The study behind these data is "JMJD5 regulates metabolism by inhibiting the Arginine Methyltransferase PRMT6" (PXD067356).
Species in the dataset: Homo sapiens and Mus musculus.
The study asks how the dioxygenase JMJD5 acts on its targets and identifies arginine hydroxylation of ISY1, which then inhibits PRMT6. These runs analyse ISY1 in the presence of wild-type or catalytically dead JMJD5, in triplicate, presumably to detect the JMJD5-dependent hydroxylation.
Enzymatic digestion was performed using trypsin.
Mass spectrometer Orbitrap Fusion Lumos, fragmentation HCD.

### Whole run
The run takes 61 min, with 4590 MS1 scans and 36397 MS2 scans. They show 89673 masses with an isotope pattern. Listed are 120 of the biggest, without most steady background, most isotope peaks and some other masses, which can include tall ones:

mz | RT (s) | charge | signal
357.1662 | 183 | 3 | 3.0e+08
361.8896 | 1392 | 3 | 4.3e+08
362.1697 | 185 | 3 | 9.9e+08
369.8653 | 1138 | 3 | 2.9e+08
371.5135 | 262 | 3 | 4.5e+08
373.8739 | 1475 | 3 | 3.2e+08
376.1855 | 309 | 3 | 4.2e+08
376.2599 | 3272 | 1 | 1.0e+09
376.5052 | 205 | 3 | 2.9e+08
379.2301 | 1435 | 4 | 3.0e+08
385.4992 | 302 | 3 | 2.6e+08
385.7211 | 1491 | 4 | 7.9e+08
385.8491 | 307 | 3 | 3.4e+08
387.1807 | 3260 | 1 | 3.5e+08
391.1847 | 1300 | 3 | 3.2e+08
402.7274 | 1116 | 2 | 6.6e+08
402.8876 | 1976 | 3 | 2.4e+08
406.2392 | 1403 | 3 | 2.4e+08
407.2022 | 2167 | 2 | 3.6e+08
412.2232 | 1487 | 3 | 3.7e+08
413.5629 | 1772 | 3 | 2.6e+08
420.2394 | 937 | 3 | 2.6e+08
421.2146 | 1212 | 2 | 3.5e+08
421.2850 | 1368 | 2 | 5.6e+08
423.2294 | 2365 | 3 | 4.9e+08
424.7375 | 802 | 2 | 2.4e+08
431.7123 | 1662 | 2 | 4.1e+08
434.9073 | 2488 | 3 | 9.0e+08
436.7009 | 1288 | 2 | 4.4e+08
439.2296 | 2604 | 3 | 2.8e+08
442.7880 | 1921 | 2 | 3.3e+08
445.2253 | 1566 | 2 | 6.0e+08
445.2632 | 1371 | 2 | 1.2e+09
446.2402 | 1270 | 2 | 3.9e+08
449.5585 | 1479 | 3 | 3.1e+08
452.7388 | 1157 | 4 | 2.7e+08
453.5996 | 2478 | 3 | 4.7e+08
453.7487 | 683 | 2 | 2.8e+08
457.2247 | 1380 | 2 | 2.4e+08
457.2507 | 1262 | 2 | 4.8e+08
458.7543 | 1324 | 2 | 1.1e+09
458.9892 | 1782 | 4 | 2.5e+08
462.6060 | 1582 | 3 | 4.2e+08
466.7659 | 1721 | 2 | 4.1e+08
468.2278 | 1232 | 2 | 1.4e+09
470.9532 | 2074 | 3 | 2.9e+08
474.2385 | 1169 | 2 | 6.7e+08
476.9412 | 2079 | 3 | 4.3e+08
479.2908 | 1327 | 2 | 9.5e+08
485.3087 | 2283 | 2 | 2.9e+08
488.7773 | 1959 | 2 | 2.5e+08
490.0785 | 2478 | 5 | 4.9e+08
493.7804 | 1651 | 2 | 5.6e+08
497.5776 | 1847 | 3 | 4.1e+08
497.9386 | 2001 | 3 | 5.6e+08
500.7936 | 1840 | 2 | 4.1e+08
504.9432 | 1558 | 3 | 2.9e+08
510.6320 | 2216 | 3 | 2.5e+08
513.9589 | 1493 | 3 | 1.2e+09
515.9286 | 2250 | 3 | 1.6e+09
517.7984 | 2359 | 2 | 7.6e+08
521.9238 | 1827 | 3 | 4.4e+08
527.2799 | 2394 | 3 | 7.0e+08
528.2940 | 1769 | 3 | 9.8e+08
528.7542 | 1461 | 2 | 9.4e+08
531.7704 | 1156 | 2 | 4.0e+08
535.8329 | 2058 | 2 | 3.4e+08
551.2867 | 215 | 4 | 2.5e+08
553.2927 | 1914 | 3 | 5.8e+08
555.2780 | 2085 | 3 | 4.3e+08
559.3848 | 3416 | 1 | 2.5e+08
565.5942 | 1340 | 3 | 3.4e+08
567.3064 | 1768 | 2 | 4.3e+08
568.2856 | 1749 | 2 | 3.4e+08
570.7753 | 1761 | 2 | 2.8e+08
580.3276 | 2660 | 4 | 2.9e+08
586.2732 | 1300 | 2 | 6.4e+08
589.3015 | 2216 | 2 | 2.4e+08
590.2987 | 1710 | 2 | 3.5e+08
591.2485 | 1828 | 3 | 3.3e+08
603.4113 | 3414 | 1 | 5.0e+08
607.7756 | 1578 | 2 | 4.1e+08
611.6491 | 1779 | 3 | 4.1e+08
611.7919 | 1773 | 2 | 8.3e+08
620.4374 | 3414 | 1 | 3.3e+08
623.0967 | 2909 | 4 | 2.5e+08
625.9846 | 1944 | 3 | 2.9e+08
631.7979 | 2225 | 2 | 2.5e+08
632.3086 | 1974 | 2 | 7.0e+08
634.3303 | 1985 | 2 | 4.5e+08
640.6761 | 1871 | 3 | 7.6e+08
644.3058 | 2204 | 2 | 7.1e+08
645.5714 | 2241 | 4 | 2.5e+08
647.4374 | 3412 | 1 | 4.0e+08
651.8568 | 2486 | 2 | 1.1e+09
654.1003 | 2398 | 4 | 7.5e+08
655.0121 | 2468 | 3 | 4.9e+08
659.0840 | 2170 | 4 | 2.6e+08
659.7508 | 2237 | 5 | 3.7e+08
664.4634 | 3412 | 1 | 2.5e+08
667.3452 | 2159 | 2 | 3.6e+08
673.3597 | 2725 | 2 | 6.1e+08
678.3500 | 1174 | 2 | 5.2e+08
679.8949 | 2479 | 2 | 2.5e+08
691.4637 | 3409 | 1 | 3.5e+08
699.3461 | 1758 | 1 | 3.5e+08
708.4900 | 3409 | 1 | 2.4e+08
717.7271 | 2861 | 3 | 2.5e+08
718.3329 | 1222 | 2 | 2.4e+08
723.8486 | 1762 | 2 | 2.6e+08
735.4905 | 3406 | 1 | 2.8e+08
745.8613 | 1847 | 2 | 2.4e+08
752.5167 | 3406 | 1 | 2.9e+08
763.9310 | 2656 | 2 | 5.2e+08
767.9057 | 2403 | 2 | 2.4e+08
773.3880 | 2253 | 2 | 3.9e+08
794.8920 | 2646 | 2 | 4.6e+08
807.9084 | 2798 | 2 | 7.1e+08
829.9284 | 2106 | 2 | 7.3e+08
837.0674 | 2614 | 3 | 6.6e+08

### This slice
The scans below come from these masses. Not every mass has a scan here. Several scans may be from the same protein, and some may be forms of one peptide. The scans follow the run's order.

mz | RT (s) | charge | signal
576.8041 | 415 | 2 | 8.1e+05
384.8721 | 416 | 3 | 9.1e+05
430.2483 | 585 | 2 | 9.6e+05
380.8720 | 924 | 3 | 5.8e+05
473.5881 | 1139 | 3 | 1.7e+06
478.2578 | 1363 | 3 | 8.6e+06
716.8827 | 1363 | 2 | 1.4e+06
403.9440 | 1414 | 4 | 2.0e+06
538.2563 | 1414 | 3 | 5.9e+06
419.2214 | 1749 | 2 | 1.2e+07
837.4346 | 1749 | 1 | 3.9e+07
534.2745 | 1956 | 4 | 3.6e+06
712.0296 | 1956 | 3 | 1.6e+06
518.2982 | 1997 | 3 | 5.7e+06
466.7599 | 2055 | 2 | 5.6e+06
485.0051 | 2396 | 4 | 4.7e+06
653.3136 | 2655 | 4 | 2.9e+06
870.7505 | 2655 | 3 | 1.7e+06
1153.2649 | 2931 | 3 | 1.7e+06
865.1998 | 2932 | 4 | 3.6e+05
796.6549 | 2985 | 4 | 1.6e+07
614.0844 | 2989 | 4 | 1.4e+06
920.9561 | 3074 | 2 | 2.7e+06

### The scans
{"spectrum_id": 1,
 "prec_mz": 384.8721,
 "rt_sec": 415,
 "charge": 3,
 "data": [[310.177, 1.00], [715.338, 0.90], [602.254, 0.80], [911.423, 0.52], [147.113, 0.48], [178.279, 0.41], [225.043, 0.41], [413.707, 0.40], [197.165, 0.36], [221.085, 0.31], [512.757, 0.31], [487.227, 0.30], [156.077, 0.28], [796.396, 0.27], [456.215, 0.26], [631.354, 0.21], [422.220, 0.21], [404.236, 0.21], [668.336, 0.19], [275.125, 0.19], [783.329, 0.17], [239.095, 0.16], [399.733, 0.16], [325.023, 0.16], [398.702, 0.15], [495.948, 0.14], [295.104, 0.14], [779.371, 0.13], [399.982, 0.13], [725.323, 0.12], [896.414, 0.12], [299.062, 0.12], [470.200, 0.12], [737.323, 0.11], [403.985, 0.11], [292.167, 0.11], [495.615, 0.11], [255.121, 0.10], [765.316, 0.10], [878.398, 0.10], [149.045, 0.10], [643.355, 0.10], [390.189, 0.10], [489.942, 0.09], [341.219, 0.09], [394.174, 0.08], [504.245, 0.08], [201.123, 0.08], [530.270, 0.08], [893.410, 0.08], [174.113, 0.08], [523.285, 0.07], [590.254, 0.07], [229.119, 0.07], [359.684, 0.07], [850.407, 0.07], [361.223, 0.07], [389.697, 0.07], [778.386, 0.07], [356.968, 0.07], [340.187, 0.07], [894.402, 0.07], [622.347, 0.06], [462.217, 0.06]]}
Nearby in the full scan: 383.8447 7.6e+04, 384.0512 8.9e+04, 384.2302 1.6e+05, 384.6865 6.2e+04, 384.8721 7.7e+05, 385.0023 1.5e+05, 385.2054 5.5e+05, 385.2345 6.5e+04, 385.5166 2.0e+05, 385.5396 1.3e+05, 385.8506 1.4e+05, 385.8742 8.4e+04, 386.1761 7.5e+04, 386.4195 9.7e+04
Peak identities: 147.113: y1 | 310.177: y2 | 668.336: y5 | 796.396: y6 | 398.702: y6^2 | 911.423: y7 | 456.215: y7^2 | 512.757: y8^2 | 422.220: b7^2 | 292.167: y2-H2O | 778.386: y6-H2O | 779.371: y6-NH3 | 389.697: y6-H2O^2 | 390.189: y6-NH3^2 | 893.410: y7-H2O | 894.402: y7-NH3 | 504.245: y8-NH3^2 | 340.187: b3-NH3 | 413.707: b7-NH3^2 | 487.227: DQSR internal
Peptide matches:
- KIDQSRDYK: firm

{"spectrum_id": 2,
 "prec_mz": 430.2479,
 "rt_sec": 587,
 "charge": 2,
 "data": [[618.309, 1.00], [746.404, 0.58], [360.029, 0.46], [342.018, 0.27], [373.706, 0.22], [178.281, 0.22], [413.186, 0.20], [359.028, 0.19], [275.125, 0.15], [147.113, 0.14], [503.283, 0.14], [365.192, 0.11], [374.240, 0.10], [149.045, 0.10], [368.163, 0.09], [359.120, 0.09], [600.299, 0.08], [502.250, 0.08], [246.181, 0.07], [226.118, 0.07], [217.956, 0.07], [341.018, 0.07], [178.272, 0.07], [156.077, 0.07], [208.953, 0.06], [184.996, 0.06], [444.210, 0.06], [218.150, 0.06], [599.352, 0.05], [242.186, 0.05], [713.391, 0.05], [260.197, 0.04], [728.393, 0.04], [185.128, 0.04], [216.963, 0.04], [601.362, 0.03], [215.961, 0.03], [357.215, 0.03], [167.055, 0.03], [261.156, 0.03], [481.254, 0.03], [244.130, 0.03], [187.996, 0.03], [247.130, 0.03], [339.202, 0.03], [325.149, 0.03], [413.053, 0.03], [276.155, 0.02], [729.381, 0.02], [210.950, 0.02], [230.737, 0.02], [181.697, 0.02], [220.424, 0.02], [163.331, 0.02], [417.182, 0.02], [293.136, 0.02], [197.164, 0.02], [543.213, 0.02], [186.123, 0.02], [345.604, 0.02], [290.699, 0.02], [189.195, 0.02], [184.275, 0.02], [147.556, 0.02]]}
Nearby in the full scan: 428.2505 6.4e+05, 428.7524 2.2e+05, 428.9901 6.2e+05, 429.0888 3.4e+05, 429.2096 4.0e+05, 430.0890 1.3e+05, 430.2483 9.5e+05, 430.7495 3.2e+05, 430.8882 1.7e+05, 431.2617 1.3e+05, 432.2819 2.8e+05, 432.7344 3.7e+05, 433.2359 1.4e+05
Peak identities: 147.113: y1 | 260.197: y2 | 374.240: y4 | 503.283: y5 | 618.309: y6 | 746.404: y7 | 373.706: y7^2 | 242.186: b2 | 357.215: b3 | 600.299: b6 | 728.393: y7-H2O | 729.381: y7-NH3 | 365.192: y7-NH3^2 | 339.202: b3-H2O | 244.130: KD internal | 359.120: DEGG internal
Peptide matches:
- IKDEGGLK: firm

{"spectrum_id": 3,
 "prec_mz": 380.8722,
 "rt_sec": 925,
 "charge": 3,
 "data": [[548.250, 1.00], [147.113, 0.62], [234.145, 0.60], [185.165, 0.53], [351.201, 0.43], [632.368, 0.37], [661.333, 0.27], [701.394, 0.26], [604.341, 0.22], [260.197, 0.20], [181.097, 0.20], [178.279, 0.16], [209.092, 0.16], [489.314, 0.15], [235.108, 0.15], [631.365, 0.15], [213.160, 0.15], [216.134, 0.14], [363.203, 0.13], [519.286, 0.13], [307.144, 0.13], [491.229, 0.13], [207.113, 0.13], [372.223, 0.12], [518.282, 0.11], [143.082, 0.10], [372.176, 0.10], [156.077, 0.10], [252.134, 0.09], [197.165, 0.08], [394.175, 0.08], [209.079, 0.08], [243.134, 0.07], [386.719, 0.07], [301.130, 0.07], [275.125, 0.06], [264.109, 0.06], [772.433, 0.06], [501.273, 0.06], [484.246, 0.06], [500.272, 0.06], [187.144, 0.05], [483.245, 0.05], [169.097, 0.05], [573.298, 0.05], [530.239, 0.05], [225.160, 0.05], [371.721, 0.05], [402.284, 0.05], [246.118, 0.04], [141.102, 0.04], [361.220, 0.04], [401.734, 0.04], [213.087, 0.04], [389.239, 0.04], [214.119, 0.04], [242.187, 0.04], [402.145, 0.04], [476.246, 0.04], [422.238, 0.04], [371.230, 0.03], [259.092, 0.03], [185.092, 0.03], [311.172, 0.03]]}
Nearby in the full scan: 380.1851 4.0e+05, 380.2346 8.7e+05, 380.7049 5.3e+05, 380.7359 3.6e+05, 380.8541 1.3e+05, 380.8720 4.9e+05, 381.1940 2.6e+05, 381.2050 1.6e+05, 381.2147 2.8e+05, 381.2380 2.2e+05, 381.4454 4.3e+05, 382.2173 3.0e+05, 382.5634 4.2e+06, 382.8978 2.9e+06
Peak identities: 147.113: y1 | 402.284: y3 | 489.314: y4 | 604.341: y5 | 701.394: y6 | 351.201: y6^2 | 772.433: y7 | 386.719: y7^2 | 422.238: y8^2 | 209.092: b2-H2O | 214.119: AAA internal | 311.172: PAAA internal
Peptide matches:
- EPAAAPDSVRK: firm
Another precursor seems to contribute: VLGPSC[Carbamidomethyl]K (2+), giving 213.160: b2 | 307.144: y2 | 394.175: y3 | 491.229: y4 | 548.250: y5 | 661.333: y6

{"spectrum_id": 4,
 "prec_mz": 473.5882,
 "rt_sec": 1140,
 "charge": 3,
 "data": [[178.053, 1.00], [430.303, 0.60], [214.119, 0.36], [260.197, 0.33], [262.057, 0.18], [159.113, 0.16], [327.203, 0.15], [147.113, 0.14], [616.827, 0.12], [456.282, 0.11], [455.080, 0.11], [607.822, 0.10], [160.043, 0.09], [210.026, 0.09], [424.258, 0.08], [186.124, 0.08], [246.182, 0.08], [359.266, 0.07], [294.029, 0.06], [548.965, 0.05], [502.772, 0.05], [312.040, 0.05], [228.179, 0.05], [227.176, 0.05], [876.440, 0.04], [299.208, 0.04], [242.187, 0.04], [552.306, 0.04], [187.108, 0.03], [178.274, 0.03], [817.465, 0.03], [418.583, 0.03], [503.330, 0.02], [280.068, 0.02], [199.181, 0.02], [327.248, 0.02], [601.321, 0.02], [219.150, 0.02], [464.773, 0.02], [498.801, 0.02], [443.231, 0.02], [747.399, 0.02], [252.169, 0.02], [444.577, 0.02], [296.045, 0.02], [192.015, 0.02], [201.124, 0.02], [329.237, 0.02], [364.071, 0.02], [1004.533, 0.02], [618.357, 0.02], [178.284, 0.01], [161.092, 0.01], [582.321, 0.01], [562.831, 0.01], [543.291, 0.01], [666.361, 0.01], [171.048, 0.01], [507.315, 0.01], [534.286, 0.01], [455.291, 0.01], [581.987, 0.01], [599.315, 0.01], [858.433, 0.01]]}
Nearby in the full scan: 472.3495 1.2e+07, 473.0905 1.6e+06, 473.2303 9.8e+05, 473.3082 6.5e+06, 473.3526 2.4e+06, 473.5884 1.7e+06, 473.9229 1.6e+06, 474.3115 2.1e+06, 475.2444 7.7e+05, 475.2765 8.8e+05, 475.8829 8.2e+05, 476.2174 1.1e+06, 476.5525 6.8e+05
Peak identities: 147.113: y1 | 260.197: y2 | 503.330: y4 | 252.169: y4^2 | 618.357: y5 | 747.399: y6 | 876.440: y7 | 1004.533: y8 | 502.772: y8^2 | 552.306: y9^2 | 616.827: y10^2 | 666.361: y11^2 | 444.577: y11^3 | 187.108: b2 | 242.187: y2-H2O | 858.433: y7-H2O | 607.822: y10-H2O^2 | 159.113: a2 | 456.282: VEVK internal
Peptide matches:
- SVEVKEEDSRIK: firm

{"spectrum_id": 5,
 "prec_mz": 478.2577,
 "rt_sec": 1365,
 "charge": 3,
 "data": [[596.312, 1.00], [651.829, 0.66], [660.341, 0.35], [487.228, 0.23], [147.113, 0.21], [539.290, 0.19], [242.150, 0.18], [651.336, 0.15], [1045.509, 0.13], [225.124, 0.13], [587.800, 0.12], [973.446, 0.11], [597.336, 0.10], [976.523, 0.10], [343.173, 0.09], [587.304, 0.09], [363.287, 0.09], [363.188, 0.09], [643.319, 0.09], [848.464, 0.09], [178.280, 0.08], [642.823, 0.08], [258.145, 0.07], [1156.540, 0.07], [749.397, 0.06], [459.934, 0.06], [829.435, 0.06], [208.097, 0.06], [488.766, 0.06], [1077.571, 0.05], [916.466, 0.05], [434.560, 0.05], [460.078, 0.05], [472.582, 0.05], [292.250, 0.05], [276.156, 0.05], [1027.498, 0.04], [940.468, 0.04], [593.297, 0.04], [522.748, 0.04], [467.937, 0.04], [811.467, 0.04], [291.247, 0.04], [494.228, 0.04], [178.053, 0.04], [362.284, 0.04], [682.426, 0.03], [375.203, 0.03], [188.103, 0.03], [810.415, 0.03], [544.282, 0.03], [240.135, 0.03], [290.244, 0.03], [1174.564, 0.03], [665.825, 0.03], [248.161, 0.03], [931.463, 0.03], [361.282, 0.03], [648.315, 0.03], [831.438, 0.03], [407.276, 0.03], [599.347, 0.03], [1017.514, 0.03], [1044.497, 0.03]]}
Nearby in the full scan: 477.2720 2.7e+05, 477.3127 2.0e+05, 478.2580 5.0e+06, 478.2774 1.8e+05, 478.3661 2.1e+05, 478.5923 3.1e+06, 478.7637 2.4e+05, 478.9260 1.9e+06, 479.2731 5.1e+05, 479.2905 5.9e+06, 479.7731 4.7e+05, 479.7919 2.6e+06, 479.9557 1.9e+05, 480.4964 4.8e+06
Peak identities: 147.113: y1 | 276.156: y2 | 363.188: y3 | 494.228: y4 | 593.297: y5 | 749.397: y6 | 375.203: y6^2 | 848.464: y7 | 976.523: y8 | 488.766: y8^2 | 1077.571: y9 | 539.290: y9^2 | 596.312: y10^2 | 660.341: y11^2 | 242.150: b2 | 258.145: y2-H2O | 831.438: y7-NH3 | 587.304: y10-H2O^2 | 587.800: y10-NH3^2 | 651.336: y11-H2O^2 | 651.829: y11-NH3^2 | 225.124: b2-NH3 | 472.582: prec-NH3^3
Peptide matches:
- LQNTQVRVMSEK: firm

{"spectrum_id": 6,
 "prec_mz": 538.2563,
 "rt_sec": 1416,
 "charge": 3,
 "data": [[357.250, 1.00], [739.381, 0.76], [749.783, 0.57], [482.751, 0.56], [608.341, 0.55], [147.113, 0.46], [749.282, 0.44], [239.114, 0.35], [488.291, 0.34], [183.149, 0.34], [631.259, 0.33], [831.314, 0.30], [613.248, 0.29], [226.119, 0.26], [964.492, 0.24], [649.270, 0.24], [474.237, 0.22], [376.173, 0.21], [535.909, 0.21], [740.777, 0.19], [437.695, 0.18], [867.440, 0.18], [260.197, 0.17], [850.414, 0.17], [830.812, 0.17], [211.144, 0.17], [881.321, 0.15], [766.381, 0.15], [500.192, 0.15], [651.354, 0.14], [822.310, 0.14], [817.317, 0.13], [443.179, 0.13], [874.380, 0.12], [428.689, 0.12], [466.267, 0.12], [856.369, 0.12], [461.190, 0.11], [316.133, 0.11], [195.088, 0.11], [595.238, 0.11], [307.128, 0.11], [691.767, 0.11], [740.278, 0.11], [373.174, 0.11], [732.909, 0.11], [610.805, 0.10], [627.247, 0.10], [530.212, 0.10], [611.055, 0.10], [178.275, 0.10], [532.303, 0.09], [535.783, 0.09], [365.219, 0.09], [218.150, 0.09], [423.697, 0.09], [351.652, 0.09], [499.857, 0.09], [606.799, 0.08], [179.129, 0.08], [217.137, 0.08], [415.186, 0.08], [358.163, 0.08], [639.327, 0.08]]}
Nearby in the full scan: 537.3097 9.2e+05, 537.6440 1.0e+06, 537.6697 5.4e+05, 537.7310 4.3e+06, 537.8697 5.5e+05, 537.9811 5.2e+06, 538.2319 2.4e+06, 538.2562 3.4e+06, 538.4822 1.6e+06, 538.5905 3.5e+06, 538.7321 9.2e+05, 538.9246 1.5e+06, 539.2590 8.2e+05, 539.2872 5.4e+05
Peak identities: 147.113: y1 | 218.150: y2 | 365.219: y3 | 466.267: y4 | 608.341: y6 | 739.381: y7 | 867.440: y8 | 964.492: y9 | 482.751: y9^2 | 461.190: b4 | 649.270: b6 | 874.380: b8 | 437.695: b8^2 | 850.414: y8-NH3 | 474.237: y9-NH3^2 | 443.179: b4-H2O | 530.212: b5-H2O | 631.259: b6-H2O | 316.133: b6-H2O^2 | 856.369: b8-H2O | 428.689: b8-H2O^2 | 239.114: a2 | 195.088: HG internal | 226.119: PQ internal
Peptide matches:
- EHGHSTPQMAATFAK: firm
Another precursor seems to contribute: THHC[Carbamidomethyl]SEEKEDEDYMPIK (4+), giving 260.197: y2 | 357.250: y3 | 376.173: b3 | 488.291: y4 | 651.354: y5 | 766.381: y6 | 881.321: b7

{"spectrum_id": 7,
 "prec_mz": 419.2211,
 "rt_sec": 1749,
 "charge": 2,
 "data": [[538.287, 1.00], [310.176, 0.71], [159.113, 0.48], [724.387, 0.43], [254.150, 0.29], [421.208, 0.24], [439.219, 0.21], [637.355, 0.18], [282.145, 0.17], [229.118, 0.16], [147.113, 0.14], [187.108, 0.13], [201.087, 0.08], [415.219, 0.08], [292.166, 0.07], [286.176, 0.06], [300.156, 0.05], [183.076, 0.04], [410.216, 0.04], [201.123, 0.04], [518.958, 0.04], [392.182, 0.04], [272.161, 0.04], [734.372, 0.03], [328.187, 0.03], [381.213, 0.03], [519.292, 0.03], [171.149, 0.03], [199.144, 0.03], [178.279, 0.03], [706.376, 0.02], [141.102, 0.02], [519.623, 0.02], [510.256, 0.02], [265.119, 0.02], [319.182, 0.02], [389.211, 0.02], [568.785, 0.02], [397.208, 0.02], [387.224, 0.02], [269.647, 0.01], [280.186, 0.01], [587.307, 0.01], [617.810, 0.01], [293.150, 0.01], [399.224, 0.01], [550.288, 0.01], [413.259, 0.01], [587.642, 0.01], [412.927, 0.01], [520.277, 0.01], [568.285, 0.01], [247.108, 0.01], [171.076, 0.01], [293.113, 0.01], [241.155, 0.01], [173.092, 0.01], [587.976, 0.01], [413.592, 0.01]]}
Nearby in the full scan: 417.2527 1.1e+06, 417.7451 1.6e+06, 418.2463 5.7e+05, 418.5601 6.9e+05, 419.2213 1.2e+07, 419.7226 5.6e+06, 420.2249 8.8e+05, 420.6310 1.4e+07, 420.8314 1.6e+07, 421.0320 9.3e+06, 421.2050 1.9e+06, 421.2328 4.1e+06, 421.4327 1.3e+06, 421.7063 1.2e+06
Peak identities: 147.113: y1 | 310.176: y2 | 439.219: y3 | 538.287: y4 | 269.647: y4^2 | 637.355: y5 | 319.182: y5^2 | 724.387: y6 | 201.087: b2 | 300.156: b3 | 399.224: b4 | 292.166: y2-H2O | 293.150: y2-NH3 | 421.208: y3-H2O | 520.277: y4-H2O | 706.376: y6-H2O | 183.076: b2-H2O | 282.145: b3-H2O | 381.213: b4-H2O | 510.256: b5-H2O | 173.092: a2 | 272.161: a3 | 410.216: prec-H2O^2 | 159.113: SV-CO internal | 171.149: VV-CO internal | 187.108: SV internal | 199.144: VV internal | 201.123: VE-CO internal | 229.118: VE internal | 265.119: EY-CO internal | 286.176: SVV internal | 293.113: EY internal | 328.187: VVE internal | 392.182: VEY internal | 415.219: SVVE internal
Peptide matches:
- [Acetyl]-ASVVEYK: firm

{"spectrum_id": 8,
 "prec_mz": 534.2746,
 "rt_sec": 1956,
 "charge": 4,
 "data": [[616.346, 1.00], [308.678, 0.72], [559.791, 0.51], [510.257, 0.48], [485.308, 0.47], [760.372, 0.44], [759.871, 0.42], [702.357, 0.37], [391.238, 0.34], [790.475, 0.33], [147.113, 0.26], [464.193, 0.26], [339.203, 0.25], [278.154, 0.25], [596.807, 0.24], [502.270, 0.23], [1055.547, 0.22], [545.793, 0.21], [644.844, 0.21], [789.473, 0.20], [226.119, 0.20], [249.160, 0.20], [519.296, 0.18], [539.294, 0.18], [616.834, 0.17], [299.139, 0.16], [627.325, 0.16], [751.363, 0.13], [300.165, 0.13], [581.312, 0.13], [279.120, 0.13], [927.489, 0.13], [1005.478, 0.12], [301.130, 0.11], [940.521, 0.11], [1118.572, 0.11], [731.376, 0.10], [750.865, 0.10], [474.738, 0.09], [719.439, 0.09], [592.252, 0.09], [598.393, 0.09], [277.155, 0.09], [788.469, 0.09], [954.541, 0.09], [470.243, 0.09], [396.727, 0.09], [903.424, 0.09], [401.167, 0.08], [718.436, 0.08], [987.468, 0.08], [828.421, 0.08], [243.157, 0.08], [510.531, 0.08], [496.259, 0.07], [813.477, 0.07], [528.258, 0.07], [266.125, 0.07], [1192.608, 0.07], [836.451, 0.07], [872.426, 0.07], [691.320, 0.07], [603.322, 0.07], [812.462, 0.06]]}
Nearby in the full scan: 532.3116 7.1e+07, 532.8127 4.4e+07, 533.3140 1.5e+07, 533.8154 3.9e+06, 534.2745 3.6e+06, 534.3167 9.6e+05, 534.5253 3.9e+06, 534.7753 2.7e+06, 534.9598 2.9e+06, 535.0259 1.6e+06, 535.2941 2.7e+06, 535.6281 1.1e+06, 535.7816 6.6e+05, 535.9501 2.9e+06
Peak identities: 147.113: y1 | 278.154: y2 | 391.238: y3 | 519.296: y4 | 616.346: y5 | 308.678: y5^2 | 731.376: y6 | 903.424: y8 | 603.322: y16^3 | 464.193: b3 | 592.252: b4 | 691.320: b5 | 474.738: b7^2 | 510.257: b8^2 | 1118.572: b9 | 559.791: b9^2 | 644.844: b11^2 | 702.357: b12^2 | 759.871: b13^2 | 872.426: b15^2 | 502.270: y4-NH3 | 300.165: y5-NH3^2 | 750.865: b13-H2O^2 | 751.363: b13-NH3^2 | 299.139: a2 | 226.119: PQ internal | 266.125: HQ internal | 301.130: YH internal | 339.203: PQL internal | 401.167: LGDD internal | 470.243: PQLM internal | 760.372: b13^2 isotope
Peptide matches:
- YYHQVTRAVLGDDPQLMK: firm
Another precursor seems to contribute: YNHLVYSQIPAAVK (3+), giving 485.308: y5 | 528.258: b4 | 598.393: y6 | 627.325: b5 | 813.477: y8 | 1005.478: b8

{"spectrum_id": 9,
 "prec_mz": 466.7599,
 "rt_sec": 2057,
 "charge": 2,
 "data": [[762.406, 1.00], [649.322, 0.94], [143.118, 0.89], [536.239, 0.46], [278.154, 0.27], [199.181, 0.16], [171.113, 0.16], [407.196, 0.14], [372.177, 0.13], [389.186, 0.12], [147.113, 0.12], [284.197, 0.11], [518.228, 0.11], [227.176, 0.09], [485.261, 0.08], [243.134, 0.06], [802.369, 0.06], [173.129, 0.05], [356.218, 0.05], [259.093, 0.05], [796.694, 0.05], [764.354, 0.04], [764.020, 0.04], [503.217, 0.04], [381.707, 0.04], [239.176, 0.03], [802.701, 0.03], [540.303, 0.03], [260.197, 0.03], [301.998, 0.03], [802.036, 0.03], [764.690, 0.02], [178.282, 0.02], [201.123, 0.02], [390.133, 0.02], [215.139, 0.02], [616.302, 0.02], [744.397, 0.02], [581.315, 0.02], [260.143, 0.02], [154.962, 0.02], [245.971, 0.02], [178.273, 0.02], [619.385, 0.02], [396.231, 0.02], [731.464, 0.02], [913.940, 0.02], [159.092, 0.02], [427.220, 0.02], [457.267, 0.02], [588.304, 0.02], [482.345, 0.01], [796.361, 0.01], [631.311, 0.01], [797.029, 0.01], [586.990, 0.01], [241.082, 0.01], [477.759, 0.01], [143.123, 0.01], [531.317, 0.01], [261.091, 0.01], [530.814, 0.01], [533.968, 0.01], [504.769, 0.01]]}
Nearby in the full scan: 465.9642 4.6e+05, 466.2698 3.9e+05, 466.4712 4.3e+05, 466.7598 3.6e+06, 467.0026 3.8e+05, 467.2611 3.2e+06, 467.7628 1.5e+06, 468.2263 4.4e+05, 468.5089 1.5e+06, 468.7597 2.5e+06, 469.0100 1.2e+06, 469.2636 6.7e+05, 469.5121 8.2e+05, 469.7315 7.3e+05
Peak identities: 147.113: y1 | 278.154: y2 | 407.196: y3 | 536.239: y4 | 649.322: y5 | 762.406: y6 | 381.707: y6^2 | 171.113: b2 | 284.197: b3 | 260.143: y2-H2O | 389.186: y3-H2O | 518.228: y4-H2O | 631.311: y5-H2O | 744.397: y6-H2O | 143.118: a2 | 199.181: II-CO internal | 215.139: LE-CO internal | 227.176: II internal | 241.082: EE-H2O internal | 243.134: LE internal | 259.093: EE internal | 261.091: EM internal | 356.218: ILE internal | 372.177: LEE internal | 390.133: EEM internal | 485.261: ILEE internal | 503.217: LEEM internal
Peptide matches:
- GIILEEMK: firm

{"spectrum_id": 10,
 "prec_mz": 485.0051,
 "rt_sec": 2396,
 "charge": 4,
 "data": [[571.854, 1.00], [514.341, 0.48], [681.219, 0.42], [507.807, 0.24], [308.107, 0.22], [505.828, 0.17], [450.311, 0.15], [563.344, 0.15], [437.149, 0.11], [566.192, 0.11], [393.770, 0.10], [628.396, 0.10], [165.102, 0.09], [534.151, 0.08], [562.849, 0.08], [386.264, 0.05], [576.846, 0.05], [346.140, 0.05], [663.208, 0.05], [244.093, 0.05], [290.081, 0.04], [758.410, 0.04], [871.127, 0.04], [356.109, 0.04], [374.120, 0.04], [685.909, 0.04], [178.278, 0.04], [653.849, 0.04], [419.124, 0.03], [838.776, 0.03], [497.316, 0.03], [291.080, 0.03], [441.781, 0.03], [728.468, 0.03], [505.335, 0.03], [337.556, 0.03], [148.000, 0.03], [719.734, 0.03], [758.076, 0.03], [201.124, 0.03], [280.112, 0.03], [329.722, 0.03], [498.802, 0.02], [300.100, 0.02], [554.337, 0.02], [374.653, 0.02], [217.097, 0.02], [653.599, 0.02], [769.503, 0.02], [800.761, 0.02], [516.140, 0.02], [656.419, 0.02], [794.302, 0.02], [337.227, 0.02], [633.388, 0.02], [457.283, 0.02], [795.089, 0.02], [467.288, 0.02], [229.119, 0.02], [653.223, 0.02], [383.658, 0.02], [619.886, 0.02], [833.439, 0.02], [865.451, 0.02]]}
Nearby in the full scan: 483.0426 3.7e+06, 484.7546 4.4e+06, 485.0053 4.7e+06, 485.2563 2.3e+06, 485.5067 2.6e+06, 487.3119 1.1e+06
Peak identities: 337.227: y5^2 | 393.770: y6^2 | 450.311: y7^2 | 514.341: y8^2 | 571.854: y9^2 | 628.396: y10^2 | 685.909: y11^2 | 308.107: b2 | 437.149: b3 | 566.192: b4 | 681.219: b5 | 794.302: b6 | 656.419: y5-NH3 | 769.503: y6-NH3 | 505.335: y8-H2O^2 | 505.828: y8-NH3^2 | 562.849: y9-H2O^2 | 563.344: y9-NH3^2 | 619.886: y10-NH3^2 | 663.208: b5-H2O | 280.112: a2 | 653.223: a5 | 201.124: DI-CO internal | 229.119: DI internal | 244.093: DQ internal | 290.081: C[Carbamidomethyl]E internal | 356.109: EED-H2O internal | 374.120: EED internal | 419.124: C[Carbamidomethyl]EE internal | 534.151: C[Carbamidomethyl]EED internal
Peptide matches:
- FC[Carbamidomethyl]EEDIDQILLRRTK as its M+1 isotope: firm

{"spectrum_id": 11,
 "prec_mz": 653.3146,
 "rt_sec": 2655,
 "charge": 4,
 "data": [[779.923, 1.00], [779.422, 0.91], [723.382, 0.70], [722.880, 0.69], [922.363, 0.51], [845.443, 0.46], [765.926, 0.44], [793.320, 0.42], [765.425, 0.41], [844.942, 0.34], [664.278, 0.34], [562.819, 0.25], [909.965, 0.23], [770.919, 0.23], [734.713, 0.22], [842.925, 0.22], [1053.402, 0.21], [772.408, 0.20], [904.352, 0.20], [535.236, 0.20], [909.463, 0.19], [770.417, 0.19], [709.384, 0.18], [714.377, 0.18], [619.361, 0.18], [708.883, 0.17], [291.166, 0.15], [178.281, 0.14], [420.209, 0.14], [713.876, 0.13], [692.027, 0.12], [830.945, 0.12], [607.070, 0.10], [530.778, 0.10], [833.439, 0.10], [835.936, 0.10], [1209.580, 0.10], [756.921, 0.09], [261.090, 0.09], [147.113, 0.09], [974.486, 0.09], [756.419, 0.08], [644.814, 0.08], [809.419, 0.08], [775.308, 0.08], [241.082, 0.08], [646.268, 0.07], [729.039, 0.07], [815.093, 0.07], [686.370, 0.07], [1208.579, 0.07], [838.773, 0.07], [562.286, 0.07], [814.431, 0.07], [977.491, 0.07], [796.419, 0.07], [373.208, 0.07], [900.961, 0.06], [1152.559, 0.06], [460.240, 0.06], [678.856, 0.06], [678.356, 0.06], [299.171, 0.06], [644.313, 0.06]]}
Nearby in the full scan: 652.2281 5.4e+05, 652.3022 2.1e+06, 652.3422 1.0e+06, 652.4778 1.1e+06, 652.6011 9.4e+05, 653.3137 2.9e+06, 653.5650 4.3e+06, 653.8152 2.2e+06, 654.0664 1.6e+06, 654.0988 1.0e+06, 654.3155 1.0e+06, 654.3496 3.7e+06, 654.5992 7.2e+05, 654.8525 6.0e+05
Peak identities: 147.113: y1 | 291.166: y3 | 420.209: y4 | 535.236: y5 | 664.278: y6 | 793.320: y7 | 922.363: y8 | 1053.402: y9 | 722.880: b13^2 | 779.422: b14^2 | 844.942: b15^2 | 909.463: b16^2 | 646.268: y6-H2O | 775.308: y7-H2O | 904.352: y8-H2O | 678.356: b12-H2O^2 | 713.876: b13-H2O^2 | 770.417: b14-H2O^2 | 835.936: b15-H2O^2 | 261.090: ME internal | 678.856: b12-H2O^2 isotope | 714.377: b13-H2O^2 isotope | 723.382: b13^2 isotope | 770.919: b14-H2O^2 isotope | 779.923: b14^2 isotope | 845.443: b15^2 isotope | 909.965: b16^2 isotope
Peptide matches:
- EIEDLLRRGAYGAIMEEEDEGSK: good

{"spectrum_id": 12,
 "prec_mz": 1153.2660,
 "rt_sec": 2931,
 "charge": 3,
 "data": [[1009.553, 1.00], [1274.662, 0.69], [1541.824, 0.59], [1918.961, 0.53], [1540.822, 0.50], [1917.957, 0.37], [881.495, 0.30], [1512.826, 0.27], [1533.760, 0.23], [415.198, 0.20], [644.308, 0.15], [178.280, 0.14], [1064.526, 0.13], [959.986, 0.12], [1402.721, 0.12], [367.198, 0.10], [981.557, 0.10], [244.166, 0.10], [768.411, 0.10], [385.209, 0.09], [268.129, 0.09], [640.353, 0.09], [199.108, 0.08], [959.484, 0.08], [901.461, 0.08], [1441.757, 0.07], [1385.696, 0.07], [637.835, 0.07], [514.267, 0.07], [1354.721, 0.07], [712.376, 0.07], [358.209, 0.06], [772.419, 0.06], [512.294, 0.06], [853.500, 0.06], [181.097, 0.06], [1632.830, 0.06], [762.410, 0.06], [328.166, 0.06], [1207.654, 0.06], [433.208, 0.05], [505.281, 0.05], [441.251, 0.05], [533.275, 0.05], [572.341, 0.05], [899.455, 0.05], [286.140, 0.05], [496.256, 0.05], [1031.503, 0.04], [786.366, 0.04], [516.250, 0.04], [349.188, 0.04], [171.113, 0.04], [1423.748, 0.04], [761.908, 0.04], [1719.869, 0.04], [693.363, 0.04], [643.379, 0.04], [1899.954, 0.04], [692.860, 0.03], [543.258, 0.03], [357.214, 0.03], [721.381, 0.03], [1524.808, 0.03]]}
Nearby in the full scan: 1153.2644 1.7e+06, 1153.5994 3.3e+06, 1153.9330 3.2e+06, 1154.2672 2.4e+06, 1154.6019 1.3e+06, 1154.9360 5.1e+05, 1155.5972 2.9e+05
Peak identities: 244.166: y2 | 358.209: y3 | 572.341: y5 | 643.379: y6 | 772.419: y7 | 901.461: y8 | 1064.526: y9 | 1274.662: y11 | 637.835: y11^2 | 1402.721: y12 | 1533.760: y13 | 1632.830: y14 | 1719.869: y15 | 1917.957: y17 | 959.484: y17^2 | 512.294: b4 | 640.353: b5 | 768.411: b6 | 881.495: b7 | 441.251: b7^2 | 1009.553: b8 | 505.281: b8^2 | 1207.654: b10 | 1354.721: b11 | 1441.757: b12 | 721.381: b12^2 | 1540.822: b13 | 1385.696: y12-NH3 | 692.860: y12-H2O^2 | 1899.954: y17-H2O | 1423.748: b12-H2O | 712.376: b12-H2O^2 | 761.908: b13-H2O^2 | 853.500: a7 | 981.557: a8 | 1512.826: a13 | 171.113: PT-CO internal | 181.097: PT-H2O internal | 199.108: PT internal | 268.129: PTS-H2O internal | 286.140: PTS internal | 385.209: SVPT internal | 433.208: PTFS internal | 516.250: PTSVM internal | 644.308: PTSVMQ internal | 693.363: y12-H2O^2 isotope | 762.410: b13-H2O^2 isotope | 959.986: y17^2 isotope | 1541.824: b13 isotope | 1918.961: y17 isotope
Peptide matches:
- NRQIQQIQPTFSVPTSVMQPIYEEATLNPK: firm

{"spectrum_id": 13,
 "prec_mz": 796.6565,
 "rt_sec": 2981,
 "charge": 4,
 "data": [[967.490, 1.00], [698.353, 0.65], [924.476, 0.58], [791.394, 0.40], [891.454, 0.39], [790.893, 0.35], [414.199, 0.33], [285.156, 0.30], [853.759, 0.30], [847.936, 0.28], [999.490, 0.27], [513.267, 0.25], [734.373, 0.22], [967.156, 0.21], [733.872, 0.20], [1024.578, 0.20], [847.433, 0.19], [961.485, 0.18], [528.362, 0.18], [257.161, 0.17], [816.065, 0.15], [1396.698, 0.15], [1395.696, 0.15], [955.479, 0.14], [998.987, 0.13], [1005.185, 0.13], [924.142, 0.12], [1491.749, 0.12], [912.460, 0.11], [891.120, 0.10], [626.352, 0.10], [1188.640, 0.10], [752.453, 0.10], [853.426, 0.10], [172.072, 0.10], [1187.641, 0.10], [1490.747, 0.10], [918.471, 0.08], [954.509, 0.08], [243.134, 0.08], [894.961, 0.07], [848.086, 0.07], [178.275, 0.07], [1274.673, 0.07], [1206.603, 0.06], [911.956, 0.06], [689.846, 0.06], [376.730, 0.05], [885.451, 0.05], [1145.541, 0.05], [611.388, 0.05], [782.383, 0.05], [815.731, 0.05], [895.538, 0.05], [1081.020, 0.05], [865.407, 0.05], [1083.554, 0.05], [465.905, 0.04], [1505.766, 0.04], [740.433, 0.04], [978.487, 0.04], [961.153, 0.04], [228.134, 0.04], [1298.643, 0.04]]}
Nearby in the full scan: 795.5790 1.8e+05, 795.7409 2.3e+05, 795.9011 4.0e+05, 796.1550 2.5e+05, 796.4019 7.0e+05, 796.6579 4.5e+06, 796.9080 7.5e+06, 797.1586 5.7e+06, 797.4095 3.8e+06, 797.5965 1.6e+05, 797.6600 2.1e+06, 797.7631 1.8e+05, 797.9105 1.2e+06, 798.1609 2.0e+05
Peak identities: nothing assigned
Peptide matches: unknown

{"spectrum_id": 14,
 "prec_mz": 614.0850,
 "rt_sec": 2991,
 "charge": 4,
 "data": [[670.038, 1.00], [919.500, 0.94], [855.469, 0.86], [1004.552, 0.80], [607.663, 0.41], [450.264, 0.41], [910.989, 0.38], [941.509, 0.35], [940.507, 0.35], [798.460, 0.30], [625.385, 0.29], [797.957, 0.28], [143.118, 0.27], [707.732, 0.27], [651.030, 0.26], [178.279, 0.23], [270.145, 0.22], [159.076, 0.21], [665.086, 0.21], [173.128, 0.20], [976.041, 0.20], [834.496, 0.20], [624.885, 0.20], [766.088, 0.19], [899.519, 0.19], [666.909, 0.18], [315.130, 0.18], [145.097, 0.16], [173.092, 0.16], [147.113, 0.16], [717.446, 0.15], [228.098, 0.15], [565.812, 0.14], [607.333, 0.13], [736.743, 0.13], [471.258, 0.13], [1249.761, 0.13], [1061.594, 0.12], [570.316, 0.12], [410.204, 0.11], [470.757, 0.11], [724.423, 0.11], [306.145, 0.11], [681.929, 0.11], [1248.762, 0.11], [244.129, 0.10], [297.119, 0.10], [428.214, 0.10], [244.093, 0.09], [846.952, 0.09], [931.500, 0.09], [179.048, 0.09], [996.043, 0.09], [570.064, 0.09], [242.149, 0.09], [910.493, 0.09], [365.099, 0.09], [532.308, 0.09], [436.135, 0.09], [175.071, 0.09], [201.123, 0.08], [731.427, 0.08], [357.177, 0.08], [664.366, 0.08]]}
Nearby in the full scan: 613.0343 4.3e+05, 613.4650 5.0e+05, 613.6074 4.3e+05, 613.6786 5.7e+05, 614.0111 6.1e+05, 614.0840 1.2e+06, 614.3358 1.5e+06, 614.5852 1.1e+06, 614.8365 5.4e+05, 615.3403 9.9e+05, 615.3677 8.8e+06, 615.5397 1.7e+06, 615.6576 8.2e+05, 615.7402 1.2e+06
Peak identities: 147.113: y1 | 666.909: y12^2 | 724.423: y13^2 | 797.957: y14^2 | 532.308: y14^3 | 855.469: y15^2 | 919.500: y16^2 | 976.041: y17^2 | 651.030: y17^3 | 1004.552: y18^2 | 670.038: y18^3 | 707.732: y19^3 | 736.743: y20^3 | 159.076: b2 | 201.123: y2-NH3 | 846.952: y15-NH3^2 | 910.493: y16-H2O^2 | 910.989: y16-NH3^2 | 996.043: y18-NH3^2 | 228.098: b3-H2O | 315.130: b4-H2O | 428.214: b5-H2O | 175.071: SS internal | 242.149: LQ internal | 244.093: QD internal | 357.177: LQD internal | 798.460: y14^2 isotope
Peptide matches:
- ASSSLGLQDFDLLRVIGRGSYAK: firm

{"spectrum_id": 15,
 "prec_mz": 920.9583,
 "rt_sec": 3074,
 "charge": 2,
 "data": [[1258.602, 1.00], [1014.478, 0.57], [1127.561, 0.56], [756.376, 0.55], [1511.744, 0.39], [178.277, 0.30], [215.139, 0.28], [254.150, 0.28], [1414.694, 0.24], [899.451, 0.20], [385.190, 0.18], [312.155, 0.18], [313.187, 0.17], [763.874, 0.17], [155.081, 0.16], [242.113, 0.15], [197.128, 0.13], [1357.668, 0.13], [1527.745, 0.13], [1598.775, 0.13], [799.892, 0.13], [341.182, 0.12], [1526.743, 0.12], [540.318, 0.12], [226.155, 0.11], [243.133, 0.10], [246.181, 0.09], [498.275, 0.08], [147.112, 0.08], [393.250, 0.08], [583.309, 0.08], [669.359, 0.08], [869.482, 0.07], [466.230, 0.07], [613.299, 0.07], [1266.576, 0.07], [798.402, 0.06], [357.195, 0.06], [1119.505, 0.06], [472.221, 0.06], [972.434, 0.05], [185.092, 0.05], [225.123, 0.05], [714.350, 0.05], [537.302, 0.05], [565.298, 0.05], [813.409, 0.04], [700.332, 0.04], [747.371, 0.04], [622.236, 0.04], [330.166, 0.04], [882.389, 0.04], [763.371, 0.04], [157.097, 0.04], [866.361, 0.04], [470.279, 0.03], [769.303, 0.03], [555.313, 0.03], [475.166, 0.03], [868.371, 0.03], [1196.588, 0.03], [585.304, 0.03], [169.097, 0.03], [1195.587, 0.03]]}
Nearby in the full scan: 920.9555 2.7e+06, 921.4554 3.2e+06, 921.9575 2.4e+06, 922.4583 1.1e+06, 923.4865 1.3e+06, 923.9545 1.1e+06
Peak identities: 147.112: y1 | 246.181: y2 | 393.250: y3 | 540.318: y4 | 669.359: y5 | 798.402: y6 | 899.451: y7 | 1014.478: y8 | 1127.561: y9 | 1258.602: y10 | 1357.668: y11 | 1414.694: y12 | 1511.744: y13 | 756.376: y13^2 | 1598.775: y14 | 799.892: y14^2 | 243.133: b2 | 330.166: b3 | 583.309: b6 | 714.350: b7 | 747.371: y13-H2O^2 | 225.123: b2-H2O | 312.155: b3-H2O | 466.230: b5-H2O | 565.298: b6-H2O | 215.139: a2 | 555.313: a6 | 155.081: PG internal | 157.097: GV internal | 185.092: SP internal | 242.113: SPG internal | 254.150: PGV internal | 341.182: SPGV internal | 385.190: PGVM internal | 475.166: DTEE internal | 498.275: PGVMI internal | 613.299: PGVMID internal
Peptide matches:
- EISPGVMIDTEEFFVK: firm

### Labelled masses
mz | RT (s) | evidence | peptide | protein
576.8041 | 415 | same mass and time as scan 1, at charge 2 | KIDQSRDYK | CHD9
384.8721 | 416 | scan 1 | KIDQSRDYK | CHD9
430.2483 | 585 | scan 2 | IKDEGGLK | CHD9
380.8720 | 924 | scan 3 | EPAAAPDSVRK | TAF6L
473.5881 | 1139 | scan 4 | SVEVKEEDSRIK | CHD9
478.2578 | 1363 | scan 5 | LQNTQVRVMSEK | CHD9
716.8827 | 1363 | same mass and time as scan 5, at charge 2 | LQNTQVRVMSEK | CHD9
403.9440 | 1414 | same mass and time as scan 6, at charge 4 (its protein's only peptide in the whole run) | EHGHSTPQMAATFAK | ELAC1 (rests on one peptide)
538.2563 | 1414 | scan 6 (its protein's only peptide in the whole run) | EHGHSTPQMAATFAK | ELAC1 (rests on one peptide)
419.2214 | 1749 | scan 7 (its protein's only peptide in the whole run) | [Acetyl]-ASVVEYK | Ate1 (rests on one peptide)
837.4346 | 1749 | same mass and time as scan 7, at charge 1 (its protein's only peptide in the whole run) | [Acetyl]-ASVVEYK | Ate1 (rests on one peptide)
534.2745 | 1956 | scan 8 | YYHQVTRAVLGDDPQLMK | TAF6L
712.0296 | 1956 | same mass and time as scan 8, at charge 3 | YYHQVTRAVLGDDPQLMK | TAF6L
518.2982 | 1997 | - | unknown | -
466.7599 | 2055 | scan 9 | GIILEEMK | CHD9
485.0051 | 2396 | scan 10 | FC[Carbamidomethyl]EEDIDQILLRRTK as its M+1 isotope | CHD9
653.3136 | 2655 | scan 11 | EIEDLLRRGAYGAIMEEEDEGSK | CHD9
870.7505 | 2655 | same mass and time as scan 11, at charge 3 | EIEDLLRRGAYGAIMEEEDEGSK | CHD9
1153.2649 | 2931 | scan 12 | NRQIQQIQPTFSVPTSVMQPIYEEATLNPK | CHD9
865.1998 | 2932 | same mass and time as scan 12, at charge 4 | NRQIQQIQPTFSVPTSVMQPIYEEATLNPK | CHD9
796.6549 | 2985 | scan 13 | unknown | -
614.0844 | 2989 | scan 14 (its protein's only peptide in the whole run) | ASSSLGLQDFDLLRVIGRGSYAK | PRKCI (rests on one peptide)
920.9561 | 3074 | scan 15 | EISPGVMIDTEEFFVK | CHD9

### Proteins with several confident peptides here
- Scans 1, 2, 4, 5, 9, 10, 11, 12 and 15: 9 peptides of Chromodomain-helicase-DNA-binding protein 9 (CHD9, Q3L8U1). These scans cover residues 500-511, 704-719, 847-855, 1351-1388, 1798-1827, 2039-2046, 2349-2356 and 2839-2850 of its 2897 residues.
- Scans 3 and 8: 2 peptides of TAF6-like RNA polymerase II p300/CBP-associated factor-associated factor 65 kDa subunit 6L (TAF6L, Q9Y6J9). These scans cover residues 160-177 and 474-484 of its 622 residues.